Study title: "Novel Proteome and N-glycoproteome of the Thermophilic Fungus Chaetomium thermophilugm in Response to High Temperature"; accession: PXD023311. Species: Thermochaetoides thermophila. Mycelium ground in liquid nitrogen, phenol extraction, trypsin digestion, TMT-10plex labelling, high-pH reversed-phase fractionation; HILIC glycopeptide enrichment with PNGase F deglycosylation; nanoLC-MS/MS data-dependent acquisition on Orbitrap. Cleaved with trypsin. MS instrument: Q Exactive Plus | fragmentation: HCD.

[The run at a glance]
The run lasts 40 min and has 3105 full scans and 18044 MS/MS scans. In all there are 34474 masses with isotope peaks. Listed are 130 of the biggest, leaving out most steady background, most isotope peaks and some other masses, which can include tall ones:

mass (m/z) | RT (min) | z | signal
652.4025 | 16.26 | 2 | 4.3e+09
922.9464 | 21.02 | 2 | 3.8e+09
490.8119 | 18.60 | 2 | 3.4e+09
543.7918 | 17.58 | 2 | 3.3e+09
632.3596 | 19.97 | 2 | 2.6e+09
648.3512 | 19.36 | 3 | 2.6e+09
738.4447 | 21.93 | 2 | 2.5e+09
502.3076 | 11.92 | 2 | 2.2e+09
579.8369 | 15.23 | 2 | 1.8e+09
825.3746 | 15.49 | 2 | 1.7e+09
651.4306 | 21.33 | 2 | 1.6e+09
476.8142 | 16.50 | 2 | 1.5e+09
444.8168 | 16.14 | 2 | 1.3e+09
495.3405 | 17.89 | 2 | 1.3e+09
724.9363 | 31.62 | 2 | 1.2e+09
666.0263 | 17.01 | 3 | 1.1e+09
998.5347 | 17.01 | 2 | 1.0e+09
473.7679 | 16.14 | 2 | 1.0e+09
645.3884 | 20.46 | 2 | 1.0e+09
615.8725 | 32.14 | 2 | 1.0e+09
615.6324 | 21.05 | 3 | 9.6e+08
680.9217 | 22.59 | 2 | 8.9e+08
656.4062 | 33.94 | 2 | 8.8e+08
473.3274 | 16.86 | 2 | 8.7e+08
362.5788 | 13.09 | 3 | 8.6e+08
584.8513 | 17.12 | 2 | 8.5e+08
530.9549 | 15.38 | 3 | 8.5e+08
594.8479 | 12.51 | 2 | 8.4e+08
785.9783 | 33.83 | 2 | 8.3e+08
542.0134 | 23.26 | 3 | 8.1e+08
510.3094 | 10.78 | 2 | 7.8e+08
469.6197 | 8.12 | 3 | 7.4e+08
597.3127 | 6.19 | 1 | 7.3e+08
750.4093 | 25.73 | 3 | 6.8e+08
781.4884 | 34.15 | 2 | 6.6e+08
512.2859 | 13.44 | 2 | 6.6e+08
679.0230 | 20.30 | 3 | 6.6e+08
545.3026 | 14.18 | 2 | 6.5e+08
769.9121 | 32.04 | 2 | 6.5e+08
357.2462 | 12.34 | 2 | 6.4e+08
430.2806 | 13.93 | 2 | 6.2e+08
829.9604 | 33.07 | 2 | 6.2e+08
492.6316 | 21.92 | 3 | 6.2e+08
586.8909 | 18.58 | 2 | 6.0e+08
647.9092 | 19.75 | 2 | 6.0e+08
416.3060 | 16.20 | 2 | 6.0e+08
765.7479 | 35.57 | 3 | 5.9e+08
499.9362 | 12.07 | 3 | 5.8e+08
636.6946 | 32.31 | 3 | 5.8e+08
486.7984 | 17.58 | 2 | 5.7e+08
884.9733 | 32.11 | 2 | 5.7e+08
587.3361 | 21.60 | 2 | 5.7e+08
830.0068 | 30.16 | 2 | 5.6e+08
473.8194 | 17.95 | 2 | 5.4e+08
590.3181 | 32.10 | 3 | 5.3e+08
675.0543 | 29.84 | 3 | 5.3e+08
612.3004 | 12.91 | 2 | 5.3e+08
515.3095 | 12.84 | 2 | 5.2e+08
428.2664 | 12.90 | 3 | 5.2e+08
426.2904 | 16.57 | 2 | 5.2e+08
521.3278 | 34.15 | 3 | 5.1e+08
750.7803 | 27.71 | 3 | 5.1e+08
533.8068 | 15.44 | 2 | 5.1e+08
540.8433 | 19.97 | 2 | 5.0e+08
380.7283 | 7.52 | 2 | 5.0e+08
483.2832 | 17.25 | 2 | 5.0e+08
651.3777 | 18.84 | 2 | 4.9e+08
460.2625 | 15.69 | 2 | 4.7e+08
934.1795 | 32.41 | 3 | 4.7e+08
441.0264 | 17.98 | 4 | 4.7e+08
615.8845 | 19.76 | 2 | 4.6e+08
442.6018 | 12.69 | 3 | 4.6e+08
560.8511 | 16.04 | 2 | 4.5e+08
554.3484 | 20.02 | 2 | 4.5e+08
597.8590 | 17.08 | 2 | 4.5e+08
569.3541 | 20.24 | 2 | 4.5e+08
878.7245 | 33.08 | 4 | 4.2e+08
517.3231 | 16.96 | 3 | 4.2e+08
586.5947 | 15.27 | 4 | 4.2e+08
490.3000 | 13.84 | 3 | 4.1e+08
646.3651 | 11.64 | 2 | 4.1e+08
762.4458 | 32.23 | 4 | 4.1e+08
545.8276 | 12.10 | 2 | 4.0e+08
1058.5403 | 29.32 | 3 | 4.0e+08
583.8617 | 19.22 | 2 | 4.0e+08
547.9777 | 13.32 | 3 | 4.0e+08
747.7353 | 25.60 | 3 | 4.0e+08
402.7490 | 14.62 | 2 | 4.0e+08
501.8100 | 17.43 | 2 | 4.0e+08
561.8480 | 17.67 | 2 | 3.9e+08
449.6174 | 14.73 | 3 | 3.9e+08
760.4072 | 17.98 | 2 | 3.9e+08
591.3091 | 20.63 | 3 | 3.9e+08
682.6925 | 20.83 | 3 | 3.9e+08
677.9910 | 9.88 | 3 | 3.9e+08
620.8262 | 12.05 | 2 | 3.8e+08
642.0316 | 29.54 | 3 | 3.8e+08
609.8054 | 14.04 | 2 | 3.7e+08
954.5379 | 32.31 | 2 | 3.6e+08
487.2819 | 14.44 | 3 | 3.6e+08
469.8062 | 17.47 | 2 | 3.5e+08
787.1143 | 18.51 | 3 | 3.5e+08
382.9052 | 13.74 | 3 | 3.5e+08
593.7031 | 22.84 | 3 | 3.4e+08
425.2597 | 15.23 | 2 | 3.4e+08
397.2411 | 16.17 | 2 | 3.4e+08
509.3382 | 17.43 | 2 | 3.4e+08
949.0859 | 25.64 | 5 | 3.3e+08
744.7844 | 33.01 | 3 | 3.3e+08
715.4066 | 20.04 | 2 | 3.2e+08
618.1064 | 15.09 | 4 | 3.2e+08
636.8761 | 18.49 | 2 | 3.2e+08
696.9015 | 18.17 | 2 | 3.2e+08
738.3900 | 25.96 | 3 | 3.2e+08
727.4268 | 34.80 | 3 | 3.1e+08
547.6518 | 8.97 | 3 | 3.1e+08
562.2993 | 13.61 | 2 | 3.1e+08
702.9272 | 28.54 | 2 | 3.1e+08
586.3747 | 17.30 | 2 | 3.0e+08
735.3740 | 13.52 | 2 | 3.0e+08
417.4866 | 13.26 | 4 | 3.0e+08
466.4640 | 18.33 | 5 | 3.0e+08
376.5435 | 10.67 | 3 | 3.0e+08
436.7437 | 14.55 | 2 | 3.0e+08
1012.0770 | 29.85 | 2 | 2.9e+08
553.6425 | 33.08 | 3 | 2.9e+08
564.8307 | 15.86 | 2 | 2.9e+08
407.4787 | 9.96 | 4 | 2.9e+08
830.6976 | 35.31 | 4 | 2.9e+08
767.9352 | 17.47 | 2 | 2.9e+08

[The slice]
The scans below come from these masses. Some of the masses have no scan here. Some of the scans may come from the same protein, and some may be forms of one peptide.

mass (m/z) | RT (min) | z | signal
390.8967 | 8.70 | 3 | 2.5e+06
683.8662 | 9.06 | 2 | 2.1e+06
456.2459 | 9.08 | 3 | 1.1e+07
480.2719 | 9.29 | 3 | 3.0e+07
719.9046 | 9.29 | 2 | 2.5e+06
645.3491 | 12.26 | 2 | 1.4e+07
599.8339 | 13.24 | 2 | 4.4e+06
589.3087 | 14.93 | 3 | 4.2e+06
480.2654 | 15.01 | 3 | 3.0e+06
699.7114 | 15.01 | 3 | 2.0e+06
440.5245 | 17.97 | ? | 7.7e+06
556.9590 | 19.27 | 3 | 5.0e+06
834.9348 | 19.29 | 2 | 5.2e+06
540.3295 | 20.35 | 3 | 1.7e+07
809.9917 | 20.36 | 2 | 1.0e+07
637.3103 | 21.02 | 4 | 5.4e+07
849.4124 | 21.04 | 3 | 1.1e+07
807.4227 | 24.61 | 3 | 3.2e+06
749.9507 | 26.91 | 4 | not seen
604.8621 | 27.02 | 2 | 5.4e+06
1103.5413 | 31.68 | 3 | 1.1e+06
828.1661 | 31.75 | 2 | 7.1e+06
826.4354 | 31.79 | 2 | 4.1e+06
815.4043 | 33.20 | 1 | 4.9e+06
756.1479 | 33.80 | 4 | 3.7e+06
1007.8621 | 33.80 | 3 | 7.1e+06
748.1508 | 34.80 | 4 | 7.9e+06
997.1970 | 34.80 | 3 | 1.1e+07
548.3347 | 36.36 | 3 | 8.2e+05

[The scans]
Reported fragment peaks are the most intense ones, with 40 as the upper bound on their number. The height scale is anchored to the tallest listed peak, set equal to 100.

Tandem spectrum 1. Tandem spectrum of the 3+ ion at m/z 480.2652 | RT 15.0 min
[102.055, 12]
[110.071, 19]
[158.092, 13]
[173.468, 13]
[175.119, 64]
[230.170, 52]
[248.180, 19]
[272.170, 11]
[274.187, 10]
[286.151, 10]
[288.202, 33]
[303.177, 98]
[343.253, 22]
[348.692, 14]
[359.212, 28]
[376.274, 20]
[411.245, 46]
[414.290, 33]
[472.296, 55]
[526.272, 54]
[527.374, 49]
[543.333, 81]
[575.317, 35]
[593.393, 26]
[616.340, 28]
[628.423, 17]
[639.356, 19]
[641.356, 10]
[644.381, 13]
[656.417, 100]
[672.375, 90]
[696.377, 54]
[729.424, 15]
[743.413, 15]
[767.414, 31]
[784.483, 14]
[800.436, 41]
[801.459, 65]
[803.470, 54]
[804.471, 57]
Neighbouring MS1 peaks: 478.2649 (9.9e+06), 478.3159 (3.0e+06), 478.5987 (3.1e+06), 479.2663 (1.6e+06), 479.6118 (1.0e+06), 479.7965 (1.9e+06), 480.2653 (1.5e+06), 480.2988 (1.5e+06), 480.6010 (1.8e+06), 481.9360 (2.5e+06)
Assignments: y1 175.119 | y2 274.187 | y3 411.245 | y4 526.272 | y5 639.356 | y6 696.377 | y6^2+ 348.692 | y7 767.414 | b1 359.212 | b2 472.296 | b3 543.333 | b4 672.375 | b5 743.413 | b6 800.436 | y1-17 158.092 | a4 644.381 | Imm-E 102.055 | Imm-H 110.071 | whole tag 230.170
Candidate: [TMT6plex]-EIAEAGLDHVR 99%

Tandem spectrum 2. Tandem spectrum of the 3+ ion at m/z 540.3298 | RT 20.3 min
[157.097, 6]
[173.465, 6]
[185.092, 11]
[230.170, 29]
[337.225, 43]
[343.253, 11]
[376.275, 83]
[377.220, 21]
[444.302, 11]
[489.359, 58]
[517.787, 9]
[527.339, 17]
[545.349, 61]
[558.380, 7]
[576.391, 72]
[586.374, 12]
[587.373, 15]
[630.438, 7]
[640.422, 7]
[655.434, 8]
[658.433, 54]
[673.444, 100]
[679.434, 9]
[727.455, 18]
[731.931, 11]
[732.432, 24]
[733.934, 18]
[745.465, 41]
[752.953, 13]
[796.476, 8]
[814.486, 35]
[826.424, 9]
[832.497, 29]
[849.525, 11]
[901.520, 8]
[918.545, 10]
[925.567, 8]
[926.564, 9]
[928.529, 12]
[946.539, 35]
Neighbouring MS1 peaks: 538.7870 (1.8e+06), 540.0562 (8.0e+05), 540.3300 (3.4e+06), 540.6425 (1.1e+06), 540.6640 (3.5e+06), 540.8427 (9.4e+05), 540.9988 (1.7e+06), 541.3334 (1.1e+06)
Assignments: y1 376.275 | y2 489.359 | y3 576.391 | y4 673.444 | y4^2+ 337.225 | b1 343.253 | b2 444.302 | b3 545.349 | b4 658.433 | b5 745.465 | b6 832.497 | b7 946.539 | y3-18 558.380 | y4-18 655.434 | b3-18 527.339 | b4-18 640.422 | b5-18 727.455 | b6-18 814.486 | b7-18 928.529 | a4 630.438 | a7 918.545 | internal PS-28 157.097 | internal PS 185.092 | whole tag 230.170
Candidate: [TMT6plex]-ITTLSSNPSIK[TMT6plex] 99%

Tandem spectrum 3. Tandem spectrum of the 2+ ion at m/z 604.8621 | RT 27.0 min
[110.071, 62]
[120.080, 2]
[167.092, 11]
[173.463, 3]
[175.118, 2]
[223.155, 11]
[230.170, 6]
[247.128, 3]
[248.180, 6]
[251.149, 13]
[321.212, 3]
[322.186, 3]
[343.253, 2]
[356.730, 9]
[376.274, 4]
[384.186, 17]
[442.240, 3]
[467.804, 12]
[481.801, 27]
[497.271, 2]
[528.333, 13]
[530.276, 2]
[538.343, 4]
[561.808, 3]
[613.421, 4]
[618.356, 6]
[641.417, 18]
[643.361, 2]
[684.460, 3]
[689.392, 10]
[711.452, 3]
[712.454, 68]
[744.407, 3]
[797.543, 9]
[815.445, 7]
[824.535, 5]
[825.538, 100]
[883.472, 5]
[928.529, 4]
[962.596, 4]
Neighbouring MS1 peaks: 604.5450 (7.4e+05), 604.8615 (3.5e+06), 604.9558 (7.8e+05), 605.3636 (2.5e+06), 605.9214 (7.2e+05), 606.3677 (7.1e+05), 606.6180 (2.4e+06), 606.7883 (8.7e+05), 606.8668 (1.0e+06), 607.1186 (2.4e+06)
Assignments: y2 247.128 | y3 384.186 | y4 497.271 | b1 343.253 | b3 528.333 | b4 641.417 | b5 712.454 | b6 825.538 | b7 962.596 | b7^2+ 481.801 | b8^2+ 538.343 | a4 613.421 | a5 684.460 | a6 797.543 | internal LH-28 223.155 | internal LH 251.149 | internal ALH 322.186 | Imm-H 110.071 | whole tag 230.170
Candidate: [TMT6plex]-LGQIALHID 99%

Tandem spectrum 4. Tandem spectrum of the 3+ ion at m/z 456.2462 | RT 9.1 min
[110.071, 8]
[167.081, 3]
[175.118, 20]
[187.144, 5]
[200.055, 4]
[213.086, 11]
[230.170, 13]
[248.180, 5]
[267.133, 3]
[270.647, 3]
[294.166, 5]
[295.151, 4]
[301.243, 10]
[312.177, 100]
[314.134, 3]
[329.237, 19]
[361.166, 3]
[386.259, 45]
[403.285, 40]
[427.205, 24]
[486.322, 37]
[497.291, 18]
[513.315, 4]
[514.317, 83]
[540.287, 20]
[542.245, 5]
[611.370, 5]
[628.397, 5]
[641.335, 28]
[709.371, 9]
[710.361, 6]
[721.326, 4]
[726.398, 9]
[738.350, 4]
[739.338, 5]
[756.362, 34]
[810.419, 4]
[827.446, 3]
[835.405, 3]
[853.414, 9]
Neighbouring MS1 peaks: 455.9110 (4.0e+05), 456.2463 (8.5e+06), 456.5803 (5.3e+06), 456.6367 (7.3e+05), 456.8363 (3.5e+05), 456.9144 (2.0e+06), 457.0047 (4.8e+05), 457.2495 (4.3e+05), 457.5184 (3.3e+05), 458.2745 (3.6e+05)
Assignments: y1 175.118 | y2 312.177 | y3 427.205 | y4 540.287 | y4^2+ 270.647 | y5 641.335 | y6 756.362 | y7 853.414 | b1 329.237 | b2 386.259 | b3 514.317 | b4 611.370 | b5 726.398 | b6 827.446 | y2-18 294.166 | y2-17 295.151 | y6-18 738.350 | y6-17 739.338 | y7-18 835.405 | b3-17 497.291 | b5-17 709.371 | b6-17 810.419 | a1 301.243 | a3 486.322 | internal PN[Deamidated] 213.086 | internal PN[Deamidated]T 314.134 | internal PN[Deamidated]TID 542.245 | Imm-H 110.071 | whole tag 230.170
Candidate: [TMT6plex]-VGQPN[Deamidated]TIDHR 99%

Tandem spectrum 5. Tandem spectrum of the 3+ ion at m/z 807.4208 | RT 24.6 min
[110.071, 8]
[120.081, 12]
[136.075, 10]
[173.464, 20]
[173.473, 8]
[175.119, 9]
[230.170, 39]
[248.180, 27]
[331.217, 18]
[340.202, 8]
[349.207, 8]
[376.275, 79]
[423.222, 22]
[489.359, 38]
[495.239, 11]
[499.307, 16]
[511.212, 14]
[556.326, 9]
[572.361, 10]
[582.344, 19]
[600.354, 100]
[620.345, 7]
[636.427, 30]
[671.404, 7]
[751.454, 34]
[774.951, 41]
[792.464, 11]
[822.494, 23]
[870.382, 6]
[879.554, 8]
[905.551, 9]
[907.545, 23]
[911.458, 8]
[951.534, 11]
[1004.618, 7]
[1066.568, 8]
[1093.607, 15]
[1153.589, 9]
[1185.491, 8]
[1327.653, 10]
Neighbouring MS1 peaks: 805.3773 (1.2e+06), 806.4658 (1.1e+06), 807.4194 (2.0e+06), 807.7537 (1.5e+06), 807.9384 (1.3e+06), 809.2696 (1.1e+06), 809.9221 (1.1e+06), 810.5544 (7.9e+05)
Assignments: y1 376.275 | y2 489.359 | y3 636.427 | y4 751.454 | y5 822.494 | y6 951.534 | y7 1066.568 | y8 1153.589 | y10 1327.653 | b1 331.217 | b3 499.307 | b4 600.354 | b7 907.545 | b9 1093.607 | b4-18 582.344 | a4 572.361 | a7 879.554 | internal PPIN[Deamidated] 423.222 | Imm-F 120.081 | whole tag 230.170
Candidate: [TMT6plex]-TPATPPIN[Deamidated]ASSSDEADFIK[TMT6plex] 95%

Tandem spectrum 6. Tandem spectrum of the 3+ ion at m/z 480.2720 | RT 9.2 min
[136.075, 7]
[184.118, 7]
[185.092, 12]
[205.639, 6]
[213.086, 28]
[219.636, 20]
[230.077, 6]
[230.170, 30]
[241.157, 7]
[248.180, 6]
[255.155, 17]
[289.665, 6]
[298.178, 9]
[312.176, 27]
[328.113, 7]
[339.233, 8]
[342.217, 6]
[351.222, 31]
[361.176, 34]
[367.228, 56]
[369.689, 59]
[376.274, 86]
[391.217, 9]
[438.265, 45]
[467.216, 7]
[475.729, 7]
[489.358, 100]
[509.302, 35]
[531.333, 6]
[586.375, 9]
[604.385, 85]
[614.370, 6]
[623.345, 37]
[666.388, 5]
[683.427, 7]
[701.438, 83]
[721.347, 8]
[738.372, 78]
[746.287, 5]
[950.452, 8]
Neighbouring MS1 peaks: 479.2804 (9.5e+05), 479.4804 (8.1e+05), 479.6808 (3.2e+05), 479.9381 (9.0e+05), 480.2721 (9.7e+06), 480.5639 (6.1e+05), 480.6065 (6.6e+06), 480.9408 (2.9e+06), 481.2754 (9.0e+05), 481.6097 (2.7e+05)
Assignments: y1 376.274 | y2 489.358 | y3 604.385 | y4 701.438 | y4^2+ 351.222 | b1 367.228 | b1^2+ 184.118 | b2 438.265 | b2^2+ 219.636 | b3 509.302 | b3^2+ 255.155 | b4 623.345 | b4^2+ 312.176 | b5 738.372 | b5^2+ 369.689 | b7 950.452 | b7^2+ 475.729 | y3-18 586.375 | y4-18 683.427 | y4-18^2+ 342.217 | b5-17 721.347 | b5-17^2+ 361.176 | b7-17^2+ 467.216 | a1 339.233 | internal DP-28 185.092 | internal DP 213.086 | internal ND 230.077 | internal DPD 328.113 | whole tag 230.170
Candidate: [TMT6plex]-HAANDPDLK[TMT6plex] 99%

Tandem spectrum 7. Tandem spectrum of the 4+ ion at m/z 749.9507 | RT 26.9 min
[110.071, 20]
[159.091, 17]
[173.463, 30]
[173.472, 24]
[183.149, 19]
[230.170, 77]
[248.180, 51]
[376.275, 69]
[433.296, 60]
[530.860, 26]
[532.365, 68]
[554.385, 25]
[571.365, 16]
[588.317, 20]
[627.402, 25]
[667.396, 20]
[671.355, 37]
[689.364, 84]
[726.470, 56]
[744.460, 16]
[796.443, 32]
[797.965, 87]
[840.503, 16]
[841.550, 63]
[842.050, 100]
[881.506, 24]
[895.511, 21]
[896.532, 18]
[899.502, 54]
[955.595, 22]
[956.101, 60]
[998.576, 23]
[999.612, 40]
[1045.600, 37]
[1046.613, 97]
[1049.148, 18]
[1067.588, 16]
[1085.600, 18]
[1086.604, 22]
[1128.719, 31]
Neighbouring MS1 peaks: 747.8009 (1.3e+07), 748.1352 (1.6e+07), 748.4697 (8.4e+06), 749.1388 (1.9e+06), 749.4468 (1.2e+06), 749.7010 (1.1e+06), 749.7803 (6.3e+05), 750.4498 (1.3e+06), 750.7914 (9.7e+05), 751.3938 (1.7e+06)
Assignments: y1 376.275 | y2 433.296 | y3 532.365 | y9 1128.719 | y12^2+ 841.550 | y14^2+ 955.595 | b4 588.317 | b5 689.364 | b7 899.502 | b8 998.576 | b9 1085.600 | b5-18 671.355 | b9-18 1067.588 | internal PVK[TMT6plex] 554.385 | whole tag 230.170 | y12^2+ 13C 842.050 | y14^2+ 13C 956.101 | b9 13C 1086.604
Candidate: [TMT6plex]-ADTATPIVSPMPVK[TMT6plex]PVVTTVVGK[TMT6plex] selected as M+2 90%

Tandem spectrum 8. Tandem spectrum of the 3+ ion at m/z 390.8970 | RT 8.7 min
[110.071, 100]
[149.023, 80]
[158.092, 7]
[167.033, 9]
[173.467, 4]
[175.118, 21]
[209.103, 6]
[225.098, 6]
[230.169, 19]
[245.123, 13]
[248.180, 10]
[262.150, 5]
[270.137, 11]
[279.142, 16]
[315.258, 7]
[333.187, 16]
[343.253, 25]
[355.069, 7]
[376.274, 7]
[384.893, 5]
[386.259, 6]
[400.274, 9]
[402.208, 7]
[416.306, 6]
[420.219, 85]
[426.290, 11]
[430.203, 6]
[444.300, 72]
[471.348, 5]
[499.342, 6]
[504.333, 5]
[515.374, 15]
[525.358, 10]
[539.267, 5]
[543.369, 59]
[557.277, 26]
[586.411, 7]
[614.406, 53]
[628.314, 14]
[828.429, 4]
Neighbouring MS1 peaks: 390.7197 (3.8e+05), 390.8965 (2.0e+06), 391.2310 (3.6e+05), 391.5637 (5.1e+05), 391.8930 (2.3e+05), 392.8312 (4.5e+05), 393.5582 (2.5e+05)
Assignments: y1 175.118 | y2 262.150 | y3 333.187 | y4 420.219 | y5 557.277 | y5^2+ 279.142 | y6 628.314 | y8 828.429 | b1 343.253 | b2 444.300 | b3 543.369 | b4 614.406 | y1-17 158.092 | y2-17 245.123 | y4-18 402.208 | y5-18 539.267 | y5-18^2+ 270.137 | b2-18 426.290 | b3-18 525.358 | a1 315.258 | a2 416.306 | a3 515.374 | a4 586.411 | precursor-18^3+ 384.893 | internal AH 209.103 | internal HS 225.098 | Imm-H 110.071 | whole tag 230.169
Candidate: [TMT6plex]-LTVAHSASR 99%

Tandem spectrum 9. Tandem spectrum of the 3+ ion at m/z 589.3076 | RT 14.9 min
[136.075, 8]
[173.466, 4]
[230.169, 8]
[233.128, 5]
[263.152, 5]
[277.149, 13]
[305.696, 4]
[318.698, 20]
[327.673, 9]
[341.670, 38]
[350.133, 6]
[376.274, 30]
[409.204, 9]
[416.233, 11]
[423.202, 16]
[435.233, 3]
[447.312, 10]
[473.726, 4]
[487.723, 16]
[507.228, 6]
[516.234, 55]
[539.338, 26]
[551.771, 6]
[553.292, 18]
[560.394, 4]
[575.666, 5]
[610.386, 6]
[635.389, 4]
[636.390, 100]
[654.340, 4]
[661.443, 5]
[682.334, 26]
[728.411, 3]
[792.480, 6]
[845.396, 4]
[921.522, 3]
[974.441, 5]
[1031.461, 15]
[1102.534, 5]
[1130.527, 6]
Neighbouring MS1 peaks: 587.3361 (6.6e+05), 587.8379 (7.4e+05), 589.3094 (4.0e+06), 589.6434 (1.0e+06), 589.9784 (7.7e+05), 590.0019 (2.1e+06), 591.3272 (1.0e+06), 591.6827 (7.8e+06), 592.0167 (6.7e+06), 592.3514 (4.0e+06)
Assignments: y1 376.274 | y2 539.338 | y3 636.390 | y3^2+ 318.698 | y5 792.480 | y6 921.522 | b2 416.233 | b3 553.292 | b3^2+ 277.149 | b4 682.334 | b4^2+ 341.670 | b5 845.396 | b5^2+ 423.202 | b6 974.441 | b6^2+ 487.723 | b7 1031.461 | b7^2+ 516.234 | b8 1130.527 | b7-18^2+ 507.228 | a4 654.340 | a8 1102.534 | internal YEG 350.133 | Imm-Y 136.075 | whole tag 230.169
Candidate: [TMT6plex]-ADHEYEGVPYK[TMT6plex] 99%

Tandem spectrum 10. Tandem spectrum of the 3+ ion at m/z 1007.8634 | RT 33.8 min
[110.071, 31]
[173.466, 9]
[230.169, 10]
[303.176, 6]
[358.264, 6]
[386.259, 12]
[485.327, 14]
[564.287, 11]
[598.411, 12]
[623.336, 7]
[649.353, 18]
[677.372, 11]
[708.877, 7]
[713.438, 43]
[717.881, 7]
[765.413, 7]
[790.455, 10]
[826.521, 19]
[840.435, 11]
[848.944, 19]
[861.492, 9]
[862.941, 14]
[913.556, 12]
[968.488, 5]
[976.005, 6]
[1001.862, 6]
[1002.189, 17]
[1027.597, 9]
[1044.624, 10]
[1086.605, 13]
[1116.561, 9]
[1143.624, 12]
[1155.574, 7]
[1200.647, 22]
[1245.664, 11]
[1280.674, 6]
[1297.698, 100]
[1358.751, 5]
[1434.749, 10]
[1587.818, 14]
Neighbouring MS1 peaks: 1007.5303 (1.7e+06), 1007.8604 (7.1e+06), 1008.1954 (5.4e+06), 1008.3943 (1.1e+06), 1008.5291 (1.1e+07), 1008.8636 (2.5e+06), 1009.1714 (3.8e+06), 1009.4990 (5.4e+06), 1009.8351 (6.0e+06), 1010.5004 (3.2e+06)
Assignments: y3 303.176 | y5 564.287 | y6 677.372 | y7 790.455 | y8 861.492 | y10 1086.605 | y11 1143.624 | y12 1200.647 | y13 1297.698 | y13^2+ 649.353 | y14 1434.749 | y14^2+ 717.881 | b2 386.259 | b3 485.327 | b4 598.411 | b5 713.438 | b6 826.521 | b7 913.556 | b8 1027.597 | b9 1245.664 | b10 1358.751 | b12 1587.818 | b13^2+ 862.941 | b16^2+ 968.488 | b19^2+ 1116.561 | y13-17 1280.674 | a2 358.264 | precursor-18^3+ 1001.862 | precursor-17^3+ 1002.189 | Imm-H 110.071 | whole tag 230.169
Candidate: [TMT6plex]-GVVLDLSNW[Dioxidation]LNDHPGGPQALINFAGR 90%

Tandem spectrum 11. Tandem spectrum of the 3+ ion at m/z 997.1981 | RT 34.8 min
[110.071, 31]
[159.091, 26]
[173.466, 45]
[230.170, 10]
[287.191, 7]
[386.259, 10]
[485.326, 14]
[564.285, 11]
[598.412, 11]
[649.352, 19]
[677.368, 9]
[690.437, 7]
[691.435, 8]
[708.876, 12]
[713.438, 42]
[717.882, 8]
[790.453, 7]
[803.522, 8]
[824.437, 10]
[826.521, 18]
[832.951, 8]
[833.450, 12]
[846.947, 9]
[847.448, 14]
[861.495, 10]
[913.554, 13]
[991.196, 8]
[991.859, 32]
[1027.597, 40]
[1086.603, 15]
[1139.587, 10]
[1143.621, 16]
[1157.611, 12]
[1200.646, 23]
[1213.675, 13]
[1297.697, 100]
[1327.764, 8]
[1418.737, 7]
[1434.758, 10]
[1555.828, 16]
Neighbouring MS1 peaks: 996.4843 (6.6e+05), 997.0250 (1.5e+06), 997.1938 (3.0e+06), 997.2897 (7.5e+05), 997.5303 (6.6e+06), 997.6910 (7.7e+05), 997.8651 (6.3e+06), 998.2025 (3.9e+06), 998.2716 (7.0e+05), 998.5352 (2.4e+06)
Against scan 10, this peptide measures about 32.00 Da lighter. Shared peaks include scan 10's y8, y10, y11, y12, y13, y13^2+, y14 and y14^2+. Moved by the same mass, divided by the ion's charge: scan 10's b9 to 1213.675, b12 to 1555.828, b13^2+ to 846.947.
Assignments: y5 564.285 | y6 677.368 | y7 790.453 | y8 861.495 | y10 1086.603 | y11 1143.621 | y12 1200.646 | y13 1297.697 | y13^2+ 649.352 | y14 1434.758 | y14^2+ 717.882 | b1 287.191 | b2 386.259 | b3 485.326 | b4 598.412 | b5 713.438 | b6 826.521 | b7 913.554 | b8 1027.597 | b9 1213.675 | b12 1555.828 | b13^2+ 846.947 | precursor-18^3+ 991.196 | Imm-H 110.071 | Imm-W 159.091 | whole tag 230.170 | b13^2+ 13C 847.448
Candidate: [TMT6plex]-GVVLDLSNWLNDHPGGPQALINFAGR 99%

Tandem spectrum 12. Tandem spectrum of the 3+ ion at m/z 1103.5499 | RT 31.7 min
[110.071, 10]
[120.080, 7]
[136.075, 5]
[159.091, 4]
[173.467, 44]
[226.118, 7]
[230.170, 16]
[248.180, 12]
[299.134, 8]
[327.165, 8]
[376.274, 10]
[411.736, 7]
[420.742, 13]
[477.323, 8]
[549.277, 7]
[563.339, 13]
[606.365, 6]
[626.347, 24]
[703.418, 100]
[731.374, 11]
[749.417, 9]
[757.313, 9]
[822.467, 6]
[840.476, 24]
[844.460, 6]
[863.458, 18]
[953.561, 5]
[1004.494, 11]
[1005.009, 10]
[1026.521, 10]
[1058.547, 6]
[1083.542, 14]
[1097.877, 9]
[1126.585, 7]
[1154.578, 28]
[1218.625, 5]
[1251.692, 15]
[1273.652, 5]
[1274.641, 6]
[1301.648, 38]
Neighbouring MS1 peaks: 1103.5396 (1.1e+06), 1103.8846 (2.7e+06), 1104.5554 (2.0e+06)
Assignments: y1 376.274 | y2 477.323 | y3 606.365 | y4 703.418 | y5 840.476 | y5^2+ 420.742 | y6 953.561 | y9 1251.692 | y9^2+ 626.347 | y15^2+ 1004.494 | b3 563.339 | b4 749.417 | b5 863.458 | b6 1026.521 | b7 1083.542 | b8 1154.578 | b9 1301.648 | y5-18 822.467 | y5-18^2+ 411.736 | a8 1126.585 | a9 1273.652 | precursor-17^3+ 1097.877 | internal PQ 226.118 | internal PNS 299.134 | internal PQT 327.165 | internal PNSIH 549.277 | internal PQTWED 757.313 | Imm-H 110.071 | Imm-F 120.080 | Imm-Y 136.075 | Imm-W 159.091 | whole tag 230.170
Candidate: [TMT6plex]-GYLWNYGAFPQTWEDPNSIHPETK[TMT6plex] 99%

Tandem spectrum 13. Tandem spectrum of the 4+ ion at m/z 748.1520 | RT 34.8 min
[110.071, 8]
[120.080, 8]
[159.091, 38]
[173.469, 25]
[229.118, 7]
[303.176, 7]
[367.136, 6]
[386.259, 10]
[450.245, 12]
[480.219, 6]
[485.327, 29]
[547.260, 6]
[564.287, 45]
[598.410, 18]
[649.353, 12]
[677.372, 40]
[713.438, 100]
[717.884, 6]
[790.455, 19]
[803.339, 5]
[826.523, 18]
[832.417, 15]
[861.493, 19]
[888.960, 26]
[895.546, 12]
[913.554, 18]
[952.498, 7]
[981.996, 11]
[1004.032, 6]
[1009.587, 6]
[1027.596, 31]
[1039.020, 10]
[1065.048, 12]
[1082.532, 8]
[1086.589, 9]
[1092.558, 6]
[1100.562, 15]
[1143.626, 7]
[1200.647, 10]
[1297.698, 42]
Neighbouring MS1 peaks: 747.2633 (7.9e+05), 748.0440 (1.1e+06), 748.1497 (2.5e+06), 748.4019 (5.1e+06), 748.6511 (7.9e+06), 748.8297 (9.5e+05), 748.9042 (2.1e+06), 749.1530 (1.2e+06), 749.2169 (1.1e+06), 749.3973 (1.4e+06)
Same neutral mass as scan 11, at another charge and at about the same time. The peaks in common include that scan's y6, y7, y8, y11, y12, y13, y13^2+ and y14^2+.
Assignments: y3 303.176 | y4 450.245 | y5 564.287 | y6 677.372 | y7 790.455 | y8 861.493 | y11 1143.626 | y12 1200.647 | y13 1297.698 | y13^2+ 649.353 | y14^2+ 717.884 | y16^2+ 832.417 | y17^2+ 888.960 | y18^2+ 981.996 | y19^2+ 1039.020 | y20^2+ 1082.532 | b2 386.259 | b3 485.327 | b4 598.410 | b5 713.438 | b6 826.523 | b7 913.554 | b8 1027.596 | b16^2+ 952.498 | b18^2+ 1065.048 | b19^2+ 1100.562 | y5-17 547.260 | b7-18 895.546 | b8-18 1009.587 | internal LD 229.118 | internal NDH 367.136 | internal LNDH 480.219 | Imm-H 110.071 | Imm-F 120.080 | Imm-W 159.091
Candidate: [TMT6plex]-GVVLDLSNWLNDHPGGPQALINFAGR 99%

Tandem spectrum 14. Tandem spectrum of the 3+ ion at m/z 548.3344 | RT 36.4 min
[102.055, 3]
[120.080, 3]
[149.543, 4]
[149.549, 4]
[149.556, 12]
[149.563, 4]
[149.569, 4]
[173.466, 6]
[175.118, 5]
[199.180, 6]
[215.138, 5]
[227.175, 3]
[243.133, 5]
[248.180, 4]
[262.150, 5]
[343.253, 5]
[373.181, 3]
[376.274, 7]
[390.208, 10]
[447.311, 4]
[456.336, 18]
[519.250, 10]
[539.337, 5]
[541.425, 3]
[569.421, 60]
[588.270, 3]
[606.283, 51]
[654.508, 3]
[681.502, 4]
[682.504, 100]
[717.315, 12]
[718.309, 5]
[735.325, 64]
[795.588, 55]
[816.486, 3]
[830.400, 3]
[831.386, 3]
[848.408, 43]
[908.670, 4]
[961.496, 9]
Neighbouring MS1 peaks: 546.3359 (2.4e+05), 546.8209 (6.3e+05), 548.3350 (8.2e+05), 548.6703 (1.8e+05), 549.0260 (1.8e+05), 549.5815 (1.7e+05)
Assignments: y1 175.118 | y2 262.150 | y3 390.208 | y4 519.250 | y5 606.283 | y6 735.325 | y7 848.408 | y8 961.496 | b1 343.253 | b2 456.336 | b3 569.421 | b4 682.504 | b5 795.588 | b6 908.670 | y3-17 373.181 | y5-18 588.270 | y6-18 717.315 | y7-18 830.400 | y7-17 831.386 | a3 541.425 | a4 654.508 | internal LL-28 199.180 | internal LE-28 215.138 | internal LL 227.175 | internal LE 243.133 | Imm-E 102.055
Candidate: [TMT6plex]-LLLLLLESEQSR 99%

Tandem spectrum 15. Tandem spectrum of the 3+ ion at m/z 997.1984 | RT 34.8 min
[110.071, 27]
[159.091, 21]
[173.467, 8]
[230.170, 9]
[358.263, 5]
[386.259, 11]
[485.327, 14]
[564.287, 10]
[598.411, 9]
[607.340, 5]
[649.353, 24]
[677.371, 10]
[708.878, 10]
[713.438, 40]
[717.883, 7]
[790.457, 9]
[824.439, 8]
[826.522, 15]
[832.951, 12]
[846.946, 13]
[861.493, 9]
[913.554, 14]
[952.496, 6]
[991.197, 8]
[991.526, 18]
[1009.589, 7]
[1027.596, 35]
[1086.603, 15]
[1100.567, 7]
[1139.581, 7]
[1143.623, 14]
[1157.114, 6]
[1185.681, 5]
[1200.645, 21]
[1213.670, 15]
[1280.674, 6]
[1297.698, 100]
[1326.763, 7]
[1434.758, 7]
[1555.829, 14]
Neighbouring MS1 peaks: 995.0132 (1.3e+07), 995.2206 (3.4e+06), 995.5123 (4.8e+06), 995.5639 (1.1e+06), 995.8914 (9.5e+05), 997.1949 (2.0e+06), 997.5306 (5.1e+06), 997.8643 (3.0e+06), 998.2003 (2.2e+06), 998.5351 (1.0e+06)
Same precursor as scan 11 and at about the same time. Recurring here: that scan's y8, y10, y11, y12, y13, y13^2+, y14 and y14^2+.
Assignments: y5 564.287 | y6 677.371 | y7 790.457 | y8 861.493 | y10 1086.603 | y11 1143.623 | y12 1200.645 | y13 1297.698 | y13^2+ 649.353 | y14 1434.758 | y14^2+ 717.883 | b2 386.259 | b3 485.327 | b4 598.411 | b5 713.438 | b6 826.522 | b7 913.554 | b8 1027.596 | b9 1213.670 | b10 1326.763 | b12 1555.829 | b13^2+ 846.946 | b16^2+ 952.496 | b19^2+ 1100.567 | b20^2+ 1157.114 | y13-17 1280.674 | b8-18 1009.589 | a2 358.263 | a9 1185.681 | precursor-18^3+ 991.197 | precursor-17^3+ 991.526 | Imm-H 110.071 | Imm-W 159.091 | whole tag 230.170
Candidate: [TMT6plex]-GVVLDLSNWLNDHPGGPQALINFAGR 99%

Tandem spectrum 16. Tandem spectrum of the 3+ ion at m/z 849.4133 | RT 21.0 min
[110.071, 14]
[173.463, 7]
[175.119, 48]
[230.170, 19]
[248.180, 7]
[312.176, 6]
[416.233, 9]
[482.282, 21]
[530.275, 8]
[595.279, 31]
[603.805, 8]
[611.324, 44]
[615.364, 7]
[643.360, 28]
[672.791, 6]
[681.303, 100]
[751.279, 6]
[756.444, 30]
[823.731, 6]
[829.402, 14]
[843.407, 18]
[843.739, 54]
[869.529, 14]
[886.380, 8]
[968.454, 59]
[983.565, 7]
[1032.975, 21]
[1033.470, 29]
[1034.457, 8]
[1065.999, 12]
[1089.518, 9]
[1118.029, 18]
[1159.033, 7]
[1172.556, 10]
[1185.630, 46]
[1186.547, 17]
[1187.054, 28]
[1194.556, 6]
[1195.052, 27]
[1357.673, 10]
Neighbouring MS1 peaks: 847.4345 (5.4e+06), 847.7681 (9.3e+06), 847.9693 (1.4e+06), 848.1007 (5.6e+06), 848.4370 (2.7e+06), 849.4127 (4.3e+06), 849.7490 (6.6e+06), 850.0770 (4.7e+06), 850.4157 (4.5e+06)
Assignments: y1 175.119 | y2 312.176 | y4 482.282 | y5 611.324 | y7 886.380 | y9^2+ 595.279 | y11^2+ 681.303 | y19^2+ 1065.999 | b2 416.233 | b4 530.275 | b5 643.360 | b6 756.444 | b7 869.529 | b8 983.565 | b10 1185.630 | b12 1357.673 | b16^2+ 968.454 | b17^2+ 1032.975 | b18^2+ 1089.518 | b19^2+ 1118.029 | b20^2+ 1186.547 | y11-17^2+ 672.791 | a5 615.364 | precursor-18^3+ 843.407 | precursor-17^3+ 843.739 | Imm-H 110.071 | whole tag 230.170 | b17^2+ 13C 1033.470 | b20^2+ 13C 1187.054
Candidate: [TMT6plex]-GEGGILLNSDGDRFC[Carbamidomethyl]DELGHR 99%

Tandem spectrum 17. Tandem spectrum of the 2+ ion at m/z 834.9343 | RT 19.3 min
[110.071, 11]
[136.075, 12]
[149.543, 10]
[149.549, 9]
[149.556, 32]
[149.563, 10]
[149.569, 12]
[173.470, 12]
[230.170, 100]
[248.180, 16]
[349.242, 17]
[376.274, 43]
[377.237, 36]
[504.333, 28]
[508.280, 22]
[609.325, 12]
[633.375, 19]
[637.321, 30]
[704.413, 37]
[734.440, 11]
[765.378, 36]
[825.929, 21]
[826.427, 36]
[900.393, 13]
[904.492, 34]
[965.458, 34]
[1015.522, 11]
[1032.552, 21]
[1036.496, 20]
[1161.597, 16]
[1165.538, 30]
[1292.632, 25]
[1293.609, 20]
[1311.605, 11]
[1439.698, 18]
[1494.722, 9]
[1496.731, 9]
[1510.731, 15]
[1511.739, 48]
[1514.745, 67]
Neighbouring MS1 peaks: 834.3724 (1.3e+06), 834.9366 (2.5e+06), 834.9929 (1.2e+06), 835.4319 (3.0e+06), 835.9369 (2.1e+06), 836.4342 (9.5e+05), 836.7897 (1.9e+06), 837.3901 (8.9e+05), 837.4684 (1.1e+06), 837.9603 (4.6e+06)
Assignments: y1 376.274 | y2 504.333 | y3 633.375 | y4 704.413 | y6 904.492 | y7 1032.552 | y8 1161.597 | y9 1292.632 | b1 377.237 | b2 508.280 | b3 637.321 | b4 765.378 | b6 965.458 | b7 1036.496 | b8 1165.538 | y7-17 1015.522 | a1 349.242 | a3 609.325 | precursor-18^2+ 825.929 | precursor-17^2+ 826.427 | whole tag 230.170
Candidate: [TMT6plex]-FMEQAEAEQK[TMT6plex] 99%

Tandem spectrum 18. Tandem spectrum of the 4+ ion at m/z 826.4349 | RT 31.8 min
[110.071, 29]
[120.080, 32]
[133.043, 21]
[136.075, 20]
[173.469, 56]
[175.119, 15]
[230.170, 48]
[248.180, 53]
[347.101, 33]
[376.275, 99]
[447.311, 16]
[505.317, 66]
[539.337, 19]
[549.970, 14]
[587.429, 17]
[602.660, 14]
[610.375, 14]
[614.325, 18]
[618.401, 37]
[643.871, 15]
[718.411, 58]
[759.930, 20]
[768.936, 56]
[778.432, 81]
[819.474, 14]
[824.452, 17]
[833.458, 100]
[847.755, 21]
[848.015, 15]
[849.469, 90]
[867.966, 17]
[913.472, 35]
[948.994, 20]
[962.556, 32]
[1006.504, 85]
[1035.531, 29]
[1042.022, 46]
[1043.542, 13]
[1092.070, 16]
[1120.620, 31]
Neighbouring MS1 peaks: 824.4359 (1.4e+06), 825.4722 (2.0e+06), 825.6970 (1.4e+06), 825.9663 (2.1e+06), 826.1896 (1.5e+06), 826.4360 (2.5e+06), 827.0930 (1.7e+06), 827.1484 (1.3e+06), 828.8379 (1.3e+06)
Assignments: y1 376.275 | y2 505.317 | y3 618.401 | y4 778.432 | y5 849.469 | y6 962.556 | y8 1120.620 | b1 587.429 | b7^2+ 610.375 | b9^2+ 718.411 | b10^2+ 768.936 | b11^2+ 833.458 | b12^2+ 913.472 | b13^2+ 948.994 | b14^2+ 1006.504 | b15^2+ 1042.022 | b10-18^2+ 759.930 | b11-18^2+ 824.452 | internal C[Carbamidomethyl]AD 347.101 | Imm-F 120.080 | Imm-C(cam) 133.043 | whole tag 230.170
Candidate: [TMT6plex]-K[TMT6plex]PSLFTSSETEC[Carbamidomethyl]ADAVSALAC[Carbamidomethyl]LEK[TMT6plex] selected as M+1 99%

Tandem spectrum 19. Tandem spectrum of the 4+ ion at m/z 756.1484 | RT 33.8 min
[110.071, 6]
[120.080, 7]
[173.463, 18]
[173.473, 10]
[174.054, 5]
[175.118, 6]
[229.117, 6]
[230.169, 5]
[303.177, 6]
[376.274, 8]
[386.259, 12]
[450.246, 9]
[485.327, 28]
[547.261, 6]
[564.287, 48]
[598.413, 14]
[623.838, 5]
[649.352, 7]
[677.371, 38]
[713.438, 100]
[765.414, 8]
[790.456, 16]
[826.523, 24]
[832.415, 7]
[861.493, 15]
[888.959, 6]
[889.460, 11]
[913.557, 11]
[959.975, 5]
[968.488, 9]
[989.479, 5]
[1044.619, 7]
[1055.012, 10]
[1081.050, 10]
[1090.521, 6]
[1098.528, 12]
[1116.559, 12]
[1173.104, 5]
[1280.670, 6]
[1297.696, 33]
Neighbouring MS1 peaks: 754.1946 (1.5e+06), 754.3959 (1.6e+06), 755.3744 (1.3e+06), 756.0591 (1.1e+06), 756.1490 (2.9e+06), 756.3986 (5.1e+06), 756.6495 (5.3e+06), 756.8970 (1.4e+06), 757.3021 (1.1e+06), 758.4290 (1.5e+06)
The same neutral mass as scan 10, at another charge and at about the same time. Shared peaks include that scan's b19^2+, y3, y5, y6, y7, y8, y13 and y13^2+.
Assignments: y1 175.118 | y3 303.177 | y4 450.246 | y5 564.287 | y6 677.371 | y7 790.456 | y8 861.493 | y13 1297.696 | y13^2+ 649.352 | y16^2+ 832.415 | y17^2+ 888.959 | y19^2+ 1055.012 | y20^2+ 1098.528 | b2 386.259 | b3 485.327 | b4 598.413 | b5 713.438 | b6 826.523 | b7 913.557 | b16^2+ 968.488 | b18^2+ 1081.050 | b19^2+ 1116.559 | b20^2+ 1173.104 | y5-17 547.261 | y13-17 1280.670 | y18-17^2+ 989.479 | b16-17^2+ 959.975 | internal LD 229.117 | Imm-H 110.071 | Imm-F 120.080 | whole tag 230.169 | y17^2+ 13C 889.460
Candidate: [TMT6plex]-GVVLDLSNW[Dioxidation]LNDHPGGPQALINFAGR 85%

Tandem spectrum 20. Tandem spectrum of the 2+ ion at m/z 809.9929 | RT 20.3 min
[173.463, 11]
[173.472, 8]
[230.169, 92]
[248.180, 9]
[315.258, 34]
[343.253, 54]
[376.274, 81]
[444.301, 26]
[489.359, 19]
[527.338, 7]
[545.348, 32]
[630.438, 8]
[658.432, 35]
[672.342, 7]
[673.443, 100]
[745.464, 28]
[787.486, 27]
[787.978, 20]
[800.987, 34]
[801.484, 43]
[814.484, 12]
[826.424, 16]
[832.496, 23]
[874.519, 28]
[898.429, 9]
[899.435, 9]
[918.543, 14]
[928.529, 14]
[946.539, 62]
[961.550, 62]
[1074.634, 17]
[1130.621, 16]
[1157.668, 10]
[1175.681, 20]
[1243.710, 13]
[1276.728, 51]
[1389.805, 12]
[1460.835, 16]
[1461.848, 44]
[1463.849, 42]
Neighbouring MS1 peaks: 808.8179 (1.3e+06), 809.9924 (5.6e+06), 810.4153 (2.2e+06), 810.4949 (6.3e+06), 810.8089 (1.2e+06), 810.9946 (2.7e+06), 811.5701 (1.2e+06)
Same neutral mass as scan 2, in a different charge state and at about the same time. The peaks in common include that scan's b3, b4, b5, b6, b7, y1, y2 and y4.
Assignments: y1 376.274 | y2 489.359 | y4 673.443 | y5 787.486 | y6 874.519 | y7 961.550 | y8 1074.634 | y9 1175.681 | y10 1276.728 | b1 343.253 | b2 444.301 | b3 545.348 | b4 658.432 | b5 745.464 | b6 832.496 | b7 946.539 | b9 1130.621 | b10 1243.710 | y9-18 1157.668 | b3-18 527.338 | b6-18 814.484 | b7-18 928.529 | a1 315.258 | a4 630.438 | a7 918.543 | precursor-18^2+ 800.987 | precursor-17^2+ 801.484 | whole tag 230.169
Candidate: [TMT6plex]-ITTLSSNPSIK[TMT6plex] 99%

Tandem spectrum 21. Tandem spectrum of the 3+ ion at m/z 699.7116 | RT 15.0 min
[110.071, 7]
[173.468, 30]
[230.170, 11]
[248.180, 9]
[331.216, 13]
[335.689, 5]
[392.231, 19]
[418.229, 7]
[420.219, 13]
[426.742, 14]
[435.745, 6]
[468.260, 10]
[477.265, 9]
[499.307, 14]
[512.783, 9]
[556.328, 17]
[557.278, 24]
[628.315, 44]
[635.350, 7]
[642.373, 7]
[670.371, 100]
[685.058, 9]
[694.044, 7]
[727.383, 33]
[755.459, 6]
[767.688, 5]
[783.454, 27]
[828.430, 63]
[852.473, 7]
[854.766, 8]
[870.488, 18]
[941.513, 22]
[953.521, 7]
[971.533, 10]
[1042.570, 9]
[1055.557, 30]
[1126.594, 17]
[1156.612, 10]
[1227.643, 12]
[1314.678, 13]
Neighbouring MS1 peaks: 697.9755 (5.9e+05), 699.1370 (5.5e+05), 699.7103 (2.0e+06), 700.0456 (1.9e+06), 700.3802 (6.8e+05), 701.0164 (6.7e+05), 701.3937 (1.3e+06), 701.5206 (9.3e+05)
Compared with scan 8, this peptide measures about 926.44 Da heavier. The peaks in common include scan 8's y4, y5, y6 and y8.
Assignments: y4 420.219 | y5 557.278 | y6 628.315 | y7 727.383 | y8 828.430 | y9 941.513 | y10 1055.557 | y11 1126.594 | y12 1227.643 | y13 1314.678 | b1 331.216 | b3 499.307 | b4 556.328 | b5 670.371 | b6 783.454 | b7 870.488 | b8 971.533 | b9 1042.570 | b10 1156.612 | b7-18 852.473 | b8-18 953.521 | a5 642.373 | a6 755.459 | Imm-H 110.071 | whole tag 230.170
Candidate: [TMT6plex]-TPAGNISTANLTVAHSASR 99%

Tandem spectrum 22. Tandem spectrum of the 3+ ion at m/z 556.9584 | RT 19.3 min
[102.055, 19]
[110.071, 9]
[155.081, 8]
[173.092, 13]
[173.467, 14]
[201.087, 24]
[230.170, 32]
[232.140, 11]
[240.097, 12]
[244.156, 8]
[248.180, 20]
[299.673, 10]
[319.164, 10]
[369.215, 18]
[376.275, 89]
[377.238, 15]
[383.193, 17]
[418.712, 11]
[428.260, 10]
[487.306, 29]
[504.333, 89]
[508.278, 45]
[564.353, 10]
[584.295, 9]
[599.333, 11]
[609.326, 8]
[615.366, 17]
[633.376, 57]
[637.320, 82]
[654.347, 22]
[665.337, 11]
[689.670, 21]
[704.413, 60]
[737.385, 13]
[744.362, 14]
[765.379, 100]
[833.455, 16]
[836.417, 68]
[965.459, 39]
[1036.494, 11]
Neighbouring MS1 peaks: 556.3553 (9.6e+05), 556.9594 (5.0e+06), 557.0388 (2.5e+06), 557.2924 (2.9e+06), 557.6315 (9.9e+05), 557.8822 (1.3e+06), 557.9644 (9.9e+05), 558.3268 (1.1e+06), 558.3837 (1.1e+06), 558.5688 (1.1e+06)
The same neutral mass as scan 17, at another charge and at about the same time. The peaks in common include that scan's b3, b4, b6, b7, y1, y2, y3 and y4.
Assignments: y1 376.275 | y2 504.333 | y3 633.376 | y4 704.413 | y5 833.455 | b1 377.238 | b2 508.278 | b3 637.320 | b4 765.379 | b5 836.417 | b6 965.459 | b7 1036.494 | y2-17 487.306 | y2-17^2+ 244.156 | y3-18 615.366 | a3 609.326 | a4 737.385 | internal AE-28 173.092 | internal AE 201.087 | Imm-E 102.055 | whole tag 230.170
Candidate: [TMT6plex]-FMEQAEAEQK[TMT6plex] 99%

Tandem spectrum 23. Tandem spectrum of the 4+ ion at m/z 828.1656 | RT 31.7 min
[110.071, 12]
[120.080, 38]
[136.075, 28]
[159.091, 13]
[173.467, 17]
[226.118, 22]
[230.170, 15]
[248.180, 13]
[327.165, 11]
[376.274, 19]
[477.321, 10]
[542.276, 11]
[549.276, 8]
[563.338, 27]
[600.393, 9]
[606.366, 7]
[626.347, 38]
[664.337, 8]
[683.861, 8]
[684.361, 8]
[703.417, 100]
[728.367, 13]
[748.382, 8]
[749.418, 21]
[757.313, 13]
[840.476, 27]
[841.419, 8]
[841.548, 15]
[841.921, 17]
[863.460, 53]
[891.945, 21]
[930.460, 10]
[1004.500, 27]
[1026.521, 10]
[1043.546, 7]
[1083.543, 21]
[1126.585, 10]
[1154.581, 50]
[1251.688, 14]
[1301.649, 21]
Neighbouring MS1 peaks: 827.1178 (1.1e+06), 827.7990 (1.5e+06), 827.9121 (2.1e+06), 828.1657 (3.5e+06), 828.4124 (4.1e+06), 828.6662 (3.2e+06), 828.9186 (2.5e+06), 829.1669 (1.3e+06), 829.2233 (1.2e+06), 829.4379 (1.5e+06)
Assignments: y1 376.274 | y2 477.321 | y3 606.366 | y4 703.417 | y5 840.476 | y9 1251.688 | y9^2+ 626.347 | y10^2+ 683.861 | y11^2+ 748.382 | y12^2+ 841.419 | y13^2+ 891.945 | y15^2+ 1004.500 | b3 563.338 | b4 749.418 | b5 863.460 | b6 1026.521 | b7 1083.543 | b8 1154.581 | b9 1301.649 | a8 1126.585 | internal PQ 226.118 | internal PQT 327.165 | internal PNSIH 549.276 | internal PQTWED 757.313 | Imm-H 110.071 | Imm-F 120.080 | Imm-Y 136.075 | Imm-W 159.091 | whole tag 230.170 | y10^2+ 13C 684.361 | y12^2+ 13C 841.921
Candidate: [TMT6plex]-GYLWNYGAFPQTWEDPNSIHPETK[TMT6plex] selected as M+1 99%

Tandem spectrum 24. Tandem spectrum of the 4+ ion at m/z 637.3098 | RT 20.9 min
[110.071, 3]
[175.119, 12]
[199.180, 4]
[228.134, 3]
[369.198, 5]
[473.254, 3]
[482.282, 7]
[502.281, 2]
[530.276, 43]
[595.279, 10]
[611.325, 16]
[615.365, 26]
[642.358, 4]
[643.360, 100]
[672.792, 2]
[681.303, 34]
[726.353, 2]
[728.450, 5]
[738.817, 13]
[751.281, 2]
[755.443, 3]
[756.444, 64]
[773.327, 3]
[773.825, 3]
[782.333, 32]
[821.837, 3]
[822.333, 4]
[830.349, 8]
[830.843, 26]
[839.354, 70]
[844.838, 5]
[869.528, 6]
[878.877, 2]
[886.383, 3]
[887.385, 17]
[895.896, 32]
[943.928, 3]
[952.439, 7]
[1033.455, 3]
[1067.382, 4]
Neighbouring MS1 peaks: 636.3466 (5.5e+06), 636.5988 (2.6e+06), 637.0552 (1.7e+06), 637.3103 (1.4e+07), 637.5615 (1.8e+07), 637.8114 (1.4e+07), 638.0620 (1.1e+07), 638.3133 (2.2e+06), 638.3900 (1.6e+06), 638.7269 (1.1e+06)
Same neutral mass as scan 16, in a different charge state and at about the same time. The peaks in common include scan 16's b6, b7, y1, y4, y5, y7, y9^2+ and y11^2+.
Assignments: y1 175.119 | y3 369.198 | y4 482.282 | y5 611.325 | y6 726.353 | y7 886.383 | y8 1033.455 | y9^2+ 595.279 | y11^2+ 681.303 | y12^2+ 738.817 | y13^2+ 782.333 | y14^2+ 839.354 | y15^2+ 895.896 | y16^2+ 952.439 | b3 473.254 | b4 530.276 | b5 643.360 | b6 756.444 | b7 869.528 | y11-17^2+ 672.792 | y13-18^2+ 773.327 | y13-17^2+ 773.825 | y14-18^2+ 830.349 | y14-17^2+ 830.843 | y15-17^2+ 887.385 | y16-17^2+ 943.928 | a4 502.281 | a5 615.365 | a6 728.450 | internal LN 228.134 | Imm-H 110.071
Candidate: [TMT6plex]-GEGGILLNSDGDRFC[Carbamidomethyl]DELGHR 99%

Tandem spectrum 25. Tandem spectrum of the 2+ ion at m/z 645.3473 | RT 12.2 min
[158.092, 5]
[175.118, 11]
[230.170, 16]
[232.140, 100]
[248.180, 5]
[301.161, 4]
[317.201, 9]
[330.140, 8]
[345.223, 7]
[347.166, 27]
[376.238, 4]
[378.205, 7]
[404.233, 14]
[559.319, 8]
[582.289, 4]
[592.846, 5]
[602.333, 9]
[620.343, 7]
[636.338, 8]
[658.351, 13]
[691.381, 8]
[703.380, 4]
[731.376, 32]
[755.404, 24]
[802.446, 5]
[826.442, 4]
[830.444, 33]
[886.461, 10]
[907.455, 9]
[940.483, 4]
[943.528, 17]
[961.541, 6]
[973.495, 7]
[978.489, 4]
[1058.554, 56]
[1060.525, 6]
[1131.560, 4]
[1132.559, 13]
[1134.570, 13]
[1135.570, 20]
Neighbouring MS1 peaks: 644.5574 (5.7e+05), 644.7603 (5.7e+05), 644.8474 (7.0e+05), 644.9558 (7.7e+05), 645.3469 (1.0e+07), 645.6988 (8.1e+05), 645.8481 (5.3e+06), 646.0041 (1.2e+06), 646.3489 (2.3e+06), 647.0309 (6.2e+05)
Assignments: y1 175.118 | y2 232.140 | y3 347.166 | y5 559.319 | y8 886.461 | y9 973.495 | b1 317.201 | b2 404.233 | b4 602.333 | b5 731.376 | b6 830.444 | b7 943.528 | b8 1058.554 | y1-17 158.092 | y3-17 330.140 | a2 376.238 | a5 703.380 | a6 802.446 | precursor-18^2+ 636.338 | whole tag 230.170
Candidate: [TMT6plex]-SSPTEVIN[Deamidated]GR 99%

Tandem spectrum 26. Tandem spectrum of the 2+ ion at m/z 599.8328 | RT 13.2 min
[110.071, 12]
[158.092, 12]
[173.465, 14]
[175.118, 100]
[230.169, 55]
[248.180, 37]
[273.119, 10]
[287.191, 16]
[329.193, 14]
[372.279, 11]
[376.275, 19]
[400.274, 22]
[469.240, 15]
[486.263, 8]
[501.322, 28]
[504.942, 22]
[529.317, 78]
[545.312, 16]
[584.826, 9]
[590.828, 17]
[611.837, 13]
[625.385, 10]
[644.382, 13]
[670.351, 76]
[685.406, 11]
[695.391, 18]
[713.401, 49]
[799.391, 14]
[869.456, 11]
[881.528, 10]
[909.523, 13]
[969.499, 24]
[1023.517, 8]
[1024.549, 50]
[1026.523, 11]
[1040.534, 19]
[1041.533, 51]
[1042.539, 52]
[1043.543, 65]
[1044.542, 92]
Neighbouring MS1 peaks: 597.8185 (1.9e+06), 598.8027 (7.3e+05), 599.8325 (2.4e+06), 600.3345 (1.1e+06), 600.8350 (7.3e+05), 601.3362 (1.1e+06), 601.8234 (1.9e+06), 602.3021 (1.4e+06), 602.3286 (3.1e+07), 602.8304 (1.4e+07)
Assignments: y1 175.118 | y4 486.263 | y6 670.351 | y7 799.391 | b1 287.191 | b2 400.274 | b3 529.317 | b5 713.401 | b7 909.523 | b8 1024.549 | y1-17 158.092 | y2-17 273.119 | y4-17 469.240 | b5-18 695.391 | a2 372.279 | a3 501.322 | a5 685.406 | a7 881.528 | precursor-18^2+ 590.828 | whole tag 230.169
Candidate: [TMT6plex]-GLEPSPVDR 99%

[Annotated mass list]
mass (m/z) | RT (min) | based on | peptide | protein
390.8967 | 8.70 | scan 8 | [TMT6plex]-LTVAHSASR | Inorganic pyrophosphatase (G0SBP3)
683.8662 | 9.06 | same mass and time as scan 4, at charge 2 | [TMT6plex]-VGQPN[Deamidated]TIDHR | Inorganic pyrophosphatase (G0SBP3)
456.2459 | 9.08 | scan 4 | [TMT6plex]-VGQPN[Deamidated]TIDHR | Inorganic pyrophosphatase (G0SBP3)
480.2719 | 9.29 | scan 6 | [TMT6plex]-HAANDPDLK[TMT6plex] | Uncharacterized protein (G0SDB2)
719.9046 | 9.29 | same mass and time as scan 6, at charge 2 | [TMT6plex]-HAANDPDLK[TMT6plex] | Uncharacterized protein (G0SDB2)
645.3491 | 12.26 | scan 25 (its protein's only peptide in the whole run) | [TMT6plex]-SSPTEVIN[Deamidated]GR | Phospho-2-dehydro-3-deoxyheptonate aldolase (G0SCY7) (rests on one peptide)
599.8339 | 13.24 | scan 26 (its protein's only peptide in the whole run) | [TMT6plex]-GLEPSPVDR | glycogenin glucosyltransferase (G0S7J4) (rests on one peptide)
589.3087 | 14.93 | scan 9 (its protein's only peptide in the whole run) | [TMT6plex]-ADHEYEGVPYK[TMT6plex] | Bromo domain-containing protein (G0SCV5) (rests on one peptide)
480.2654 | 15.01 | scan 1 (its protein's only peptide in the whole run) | [TMT6plex]-EIAEAGLDHVR | glucan 1,3-beta-glucosidase (G0SA91) (rests on one peptide)
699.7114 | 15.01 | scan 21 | [TMT6plex]-TPAGNISTANLTVAHSASR | Inorganic pyrophosphatase (G0SBP3)
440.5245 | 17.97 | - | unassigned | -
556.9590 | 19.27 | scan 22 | [TMT6plex]-FMEQAEAEQK[TMT6plex] | ATP synthase subunit K, mitochondrial (G0S7L8)
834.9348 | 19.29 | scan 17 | [TMT6plex]-FMEQAEAEQK[TMT6plex] | ATP synthase subunit K, mitochondrial (G0S7L8)
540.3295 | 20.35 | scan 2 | [TMT6plex]-ITTLSSNPSIK[TMT6plex] | Uncharacterized protein (G0SDB2)
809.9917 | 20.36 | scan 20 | [TMT6plex]-ITTLSSNPSIK[TMT6plex] | Uncharacterized protein (G0SDB2)
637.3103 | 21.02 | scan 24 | [TMT6plex]-GEGGILLNSDGDRFC[Carbamidomethyl]DELGHR | fumarate reductase (NADH) (G0SBV6)
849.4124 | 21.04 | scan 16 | [TMT6plex]-GEGGILLNSDGDRFC[Carbamidomethyl]DELGHR | fumarate reductase (NADH) (G0SBV6)
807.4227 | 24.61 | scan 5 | [TMT6plex]-TPATPPIN[Deamidated]ASSSDEADFIK[TMT6plex] | ATP synthase subunit K, mitochondrial (G0S7L8)
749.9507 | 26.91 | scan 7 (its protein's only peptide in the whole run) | [TMT6plex]-ADTATPIVSPMPVK[TMT6plex]PVVTTVVGK[TMT6plex] selected as M+2 | glycogenin glucosyltransferase (G0S7J4) (rests on one peptide)
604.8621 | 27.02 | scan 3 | [TMT6plex]-LGQIALHID | fumarate reductase (NADH) (G0SBV6)
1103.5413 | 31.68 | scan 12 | [TMT6plex]-GYLWNYGAFPQTWEDPNSIHPETK[TMT6plex] | Inorganic pyrophosphatase (G0SBP3)
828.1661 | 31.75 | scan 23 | [TMT6plex]-GYLWNYGAFPQTWEDPNSIHPETK[TMT6plex] selected as M+1 | Inorganic pyrophosphatase (G0SBP3)
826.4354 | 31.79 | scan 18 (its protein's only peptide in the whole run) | [TMT6plex]-K[TMT6plex]PSLFTSSETEC[Carbamidomethyl]ADAVSALAC[Carbamidomethyl]LEK[TMT6plex] selected as M+1 | 1-phosphatidylinositol 4-kinase (G0S0J6) (rests on one peptide)
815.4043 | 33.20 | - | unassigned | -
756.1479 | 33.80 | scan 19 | [TMT6plex]-GVVLDLSNW[Dioxidation]LNDHPGGPQALINFAGR | fumarate reductase (NADH) (G0SBV6)
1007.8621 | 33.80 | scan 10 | [TMT6plex]-GVVLDLSNW[Dioxidation]LNDHPGGPQALINFAGR | fumarate reductase (NADH) (G0SBV6)
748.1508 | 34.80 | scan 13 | [TMT6plex]-GVVLDLSNWLNDHPGGPQALINFAGR | fumarate reductase (NADH) (G0SBV6)
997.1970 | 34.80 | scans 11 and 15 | [TMT6plex]-GVVLDLSNWLNDHPGGPQALINFAGR | fumarate reductase (NADH) (G0SBV6)
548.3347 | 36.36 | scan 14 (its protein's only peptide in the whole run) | [TMT6plex]-LLLLLLESEQSR | 1-phosphatidylinositol 4-kinase (G0S0J6) (rests on one peptide)

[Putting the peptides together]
- Scans 2, 6 and 20: 2 peptides of Uncharacterized protein (CTHT_0051150, G0SDB2, Chaetomium thermophilum). These scans cover residues 24-34 and 91-99 of its 195 residues.
- Scans 3, 10, 11, 13, 15, 16, 19 and 24: 3 peptides of fumarate reductase (NADH) (CTHT_0054940, G0SBV6, Chaetomium thermophilum). These scans cover residues 273-293, 479-487 and 563-588 of its 624 residues.
- Scans 4, 8, 12, 21 and 23: 4 peptides of Inorganic pyrophosphatase (CTHT_0054290, G0SBP3, Chaetomium thermophilum). These scans cover residues 106-115, 187-210 and 333-351 of its 386 residues.
- Scans 5, 17 and 22: 2 peptides of ATP synthase subunit K, mitochondrial (CTHT_0036790, G0S7L8, Chaetomium thermophilum). These scans cover residues 39-57 and 59-68 of its 74 residues.
- Scans 7 and 26: 2 peptides of glycogenin glucosyltransferase (CTHT_0028360, G0S7J4, Chaetomium thermophilum). These scans cover residues 585-616 of its 682 residues.
- Scans 14 and 18: 2 peptides of 1-phosphatidylinositol 4-kinase (CTHT_0010250, G0S0J6, Chaetomium thermophilum). These scans cover residues 993-1016 and 1283-1294 of its 1855 residues.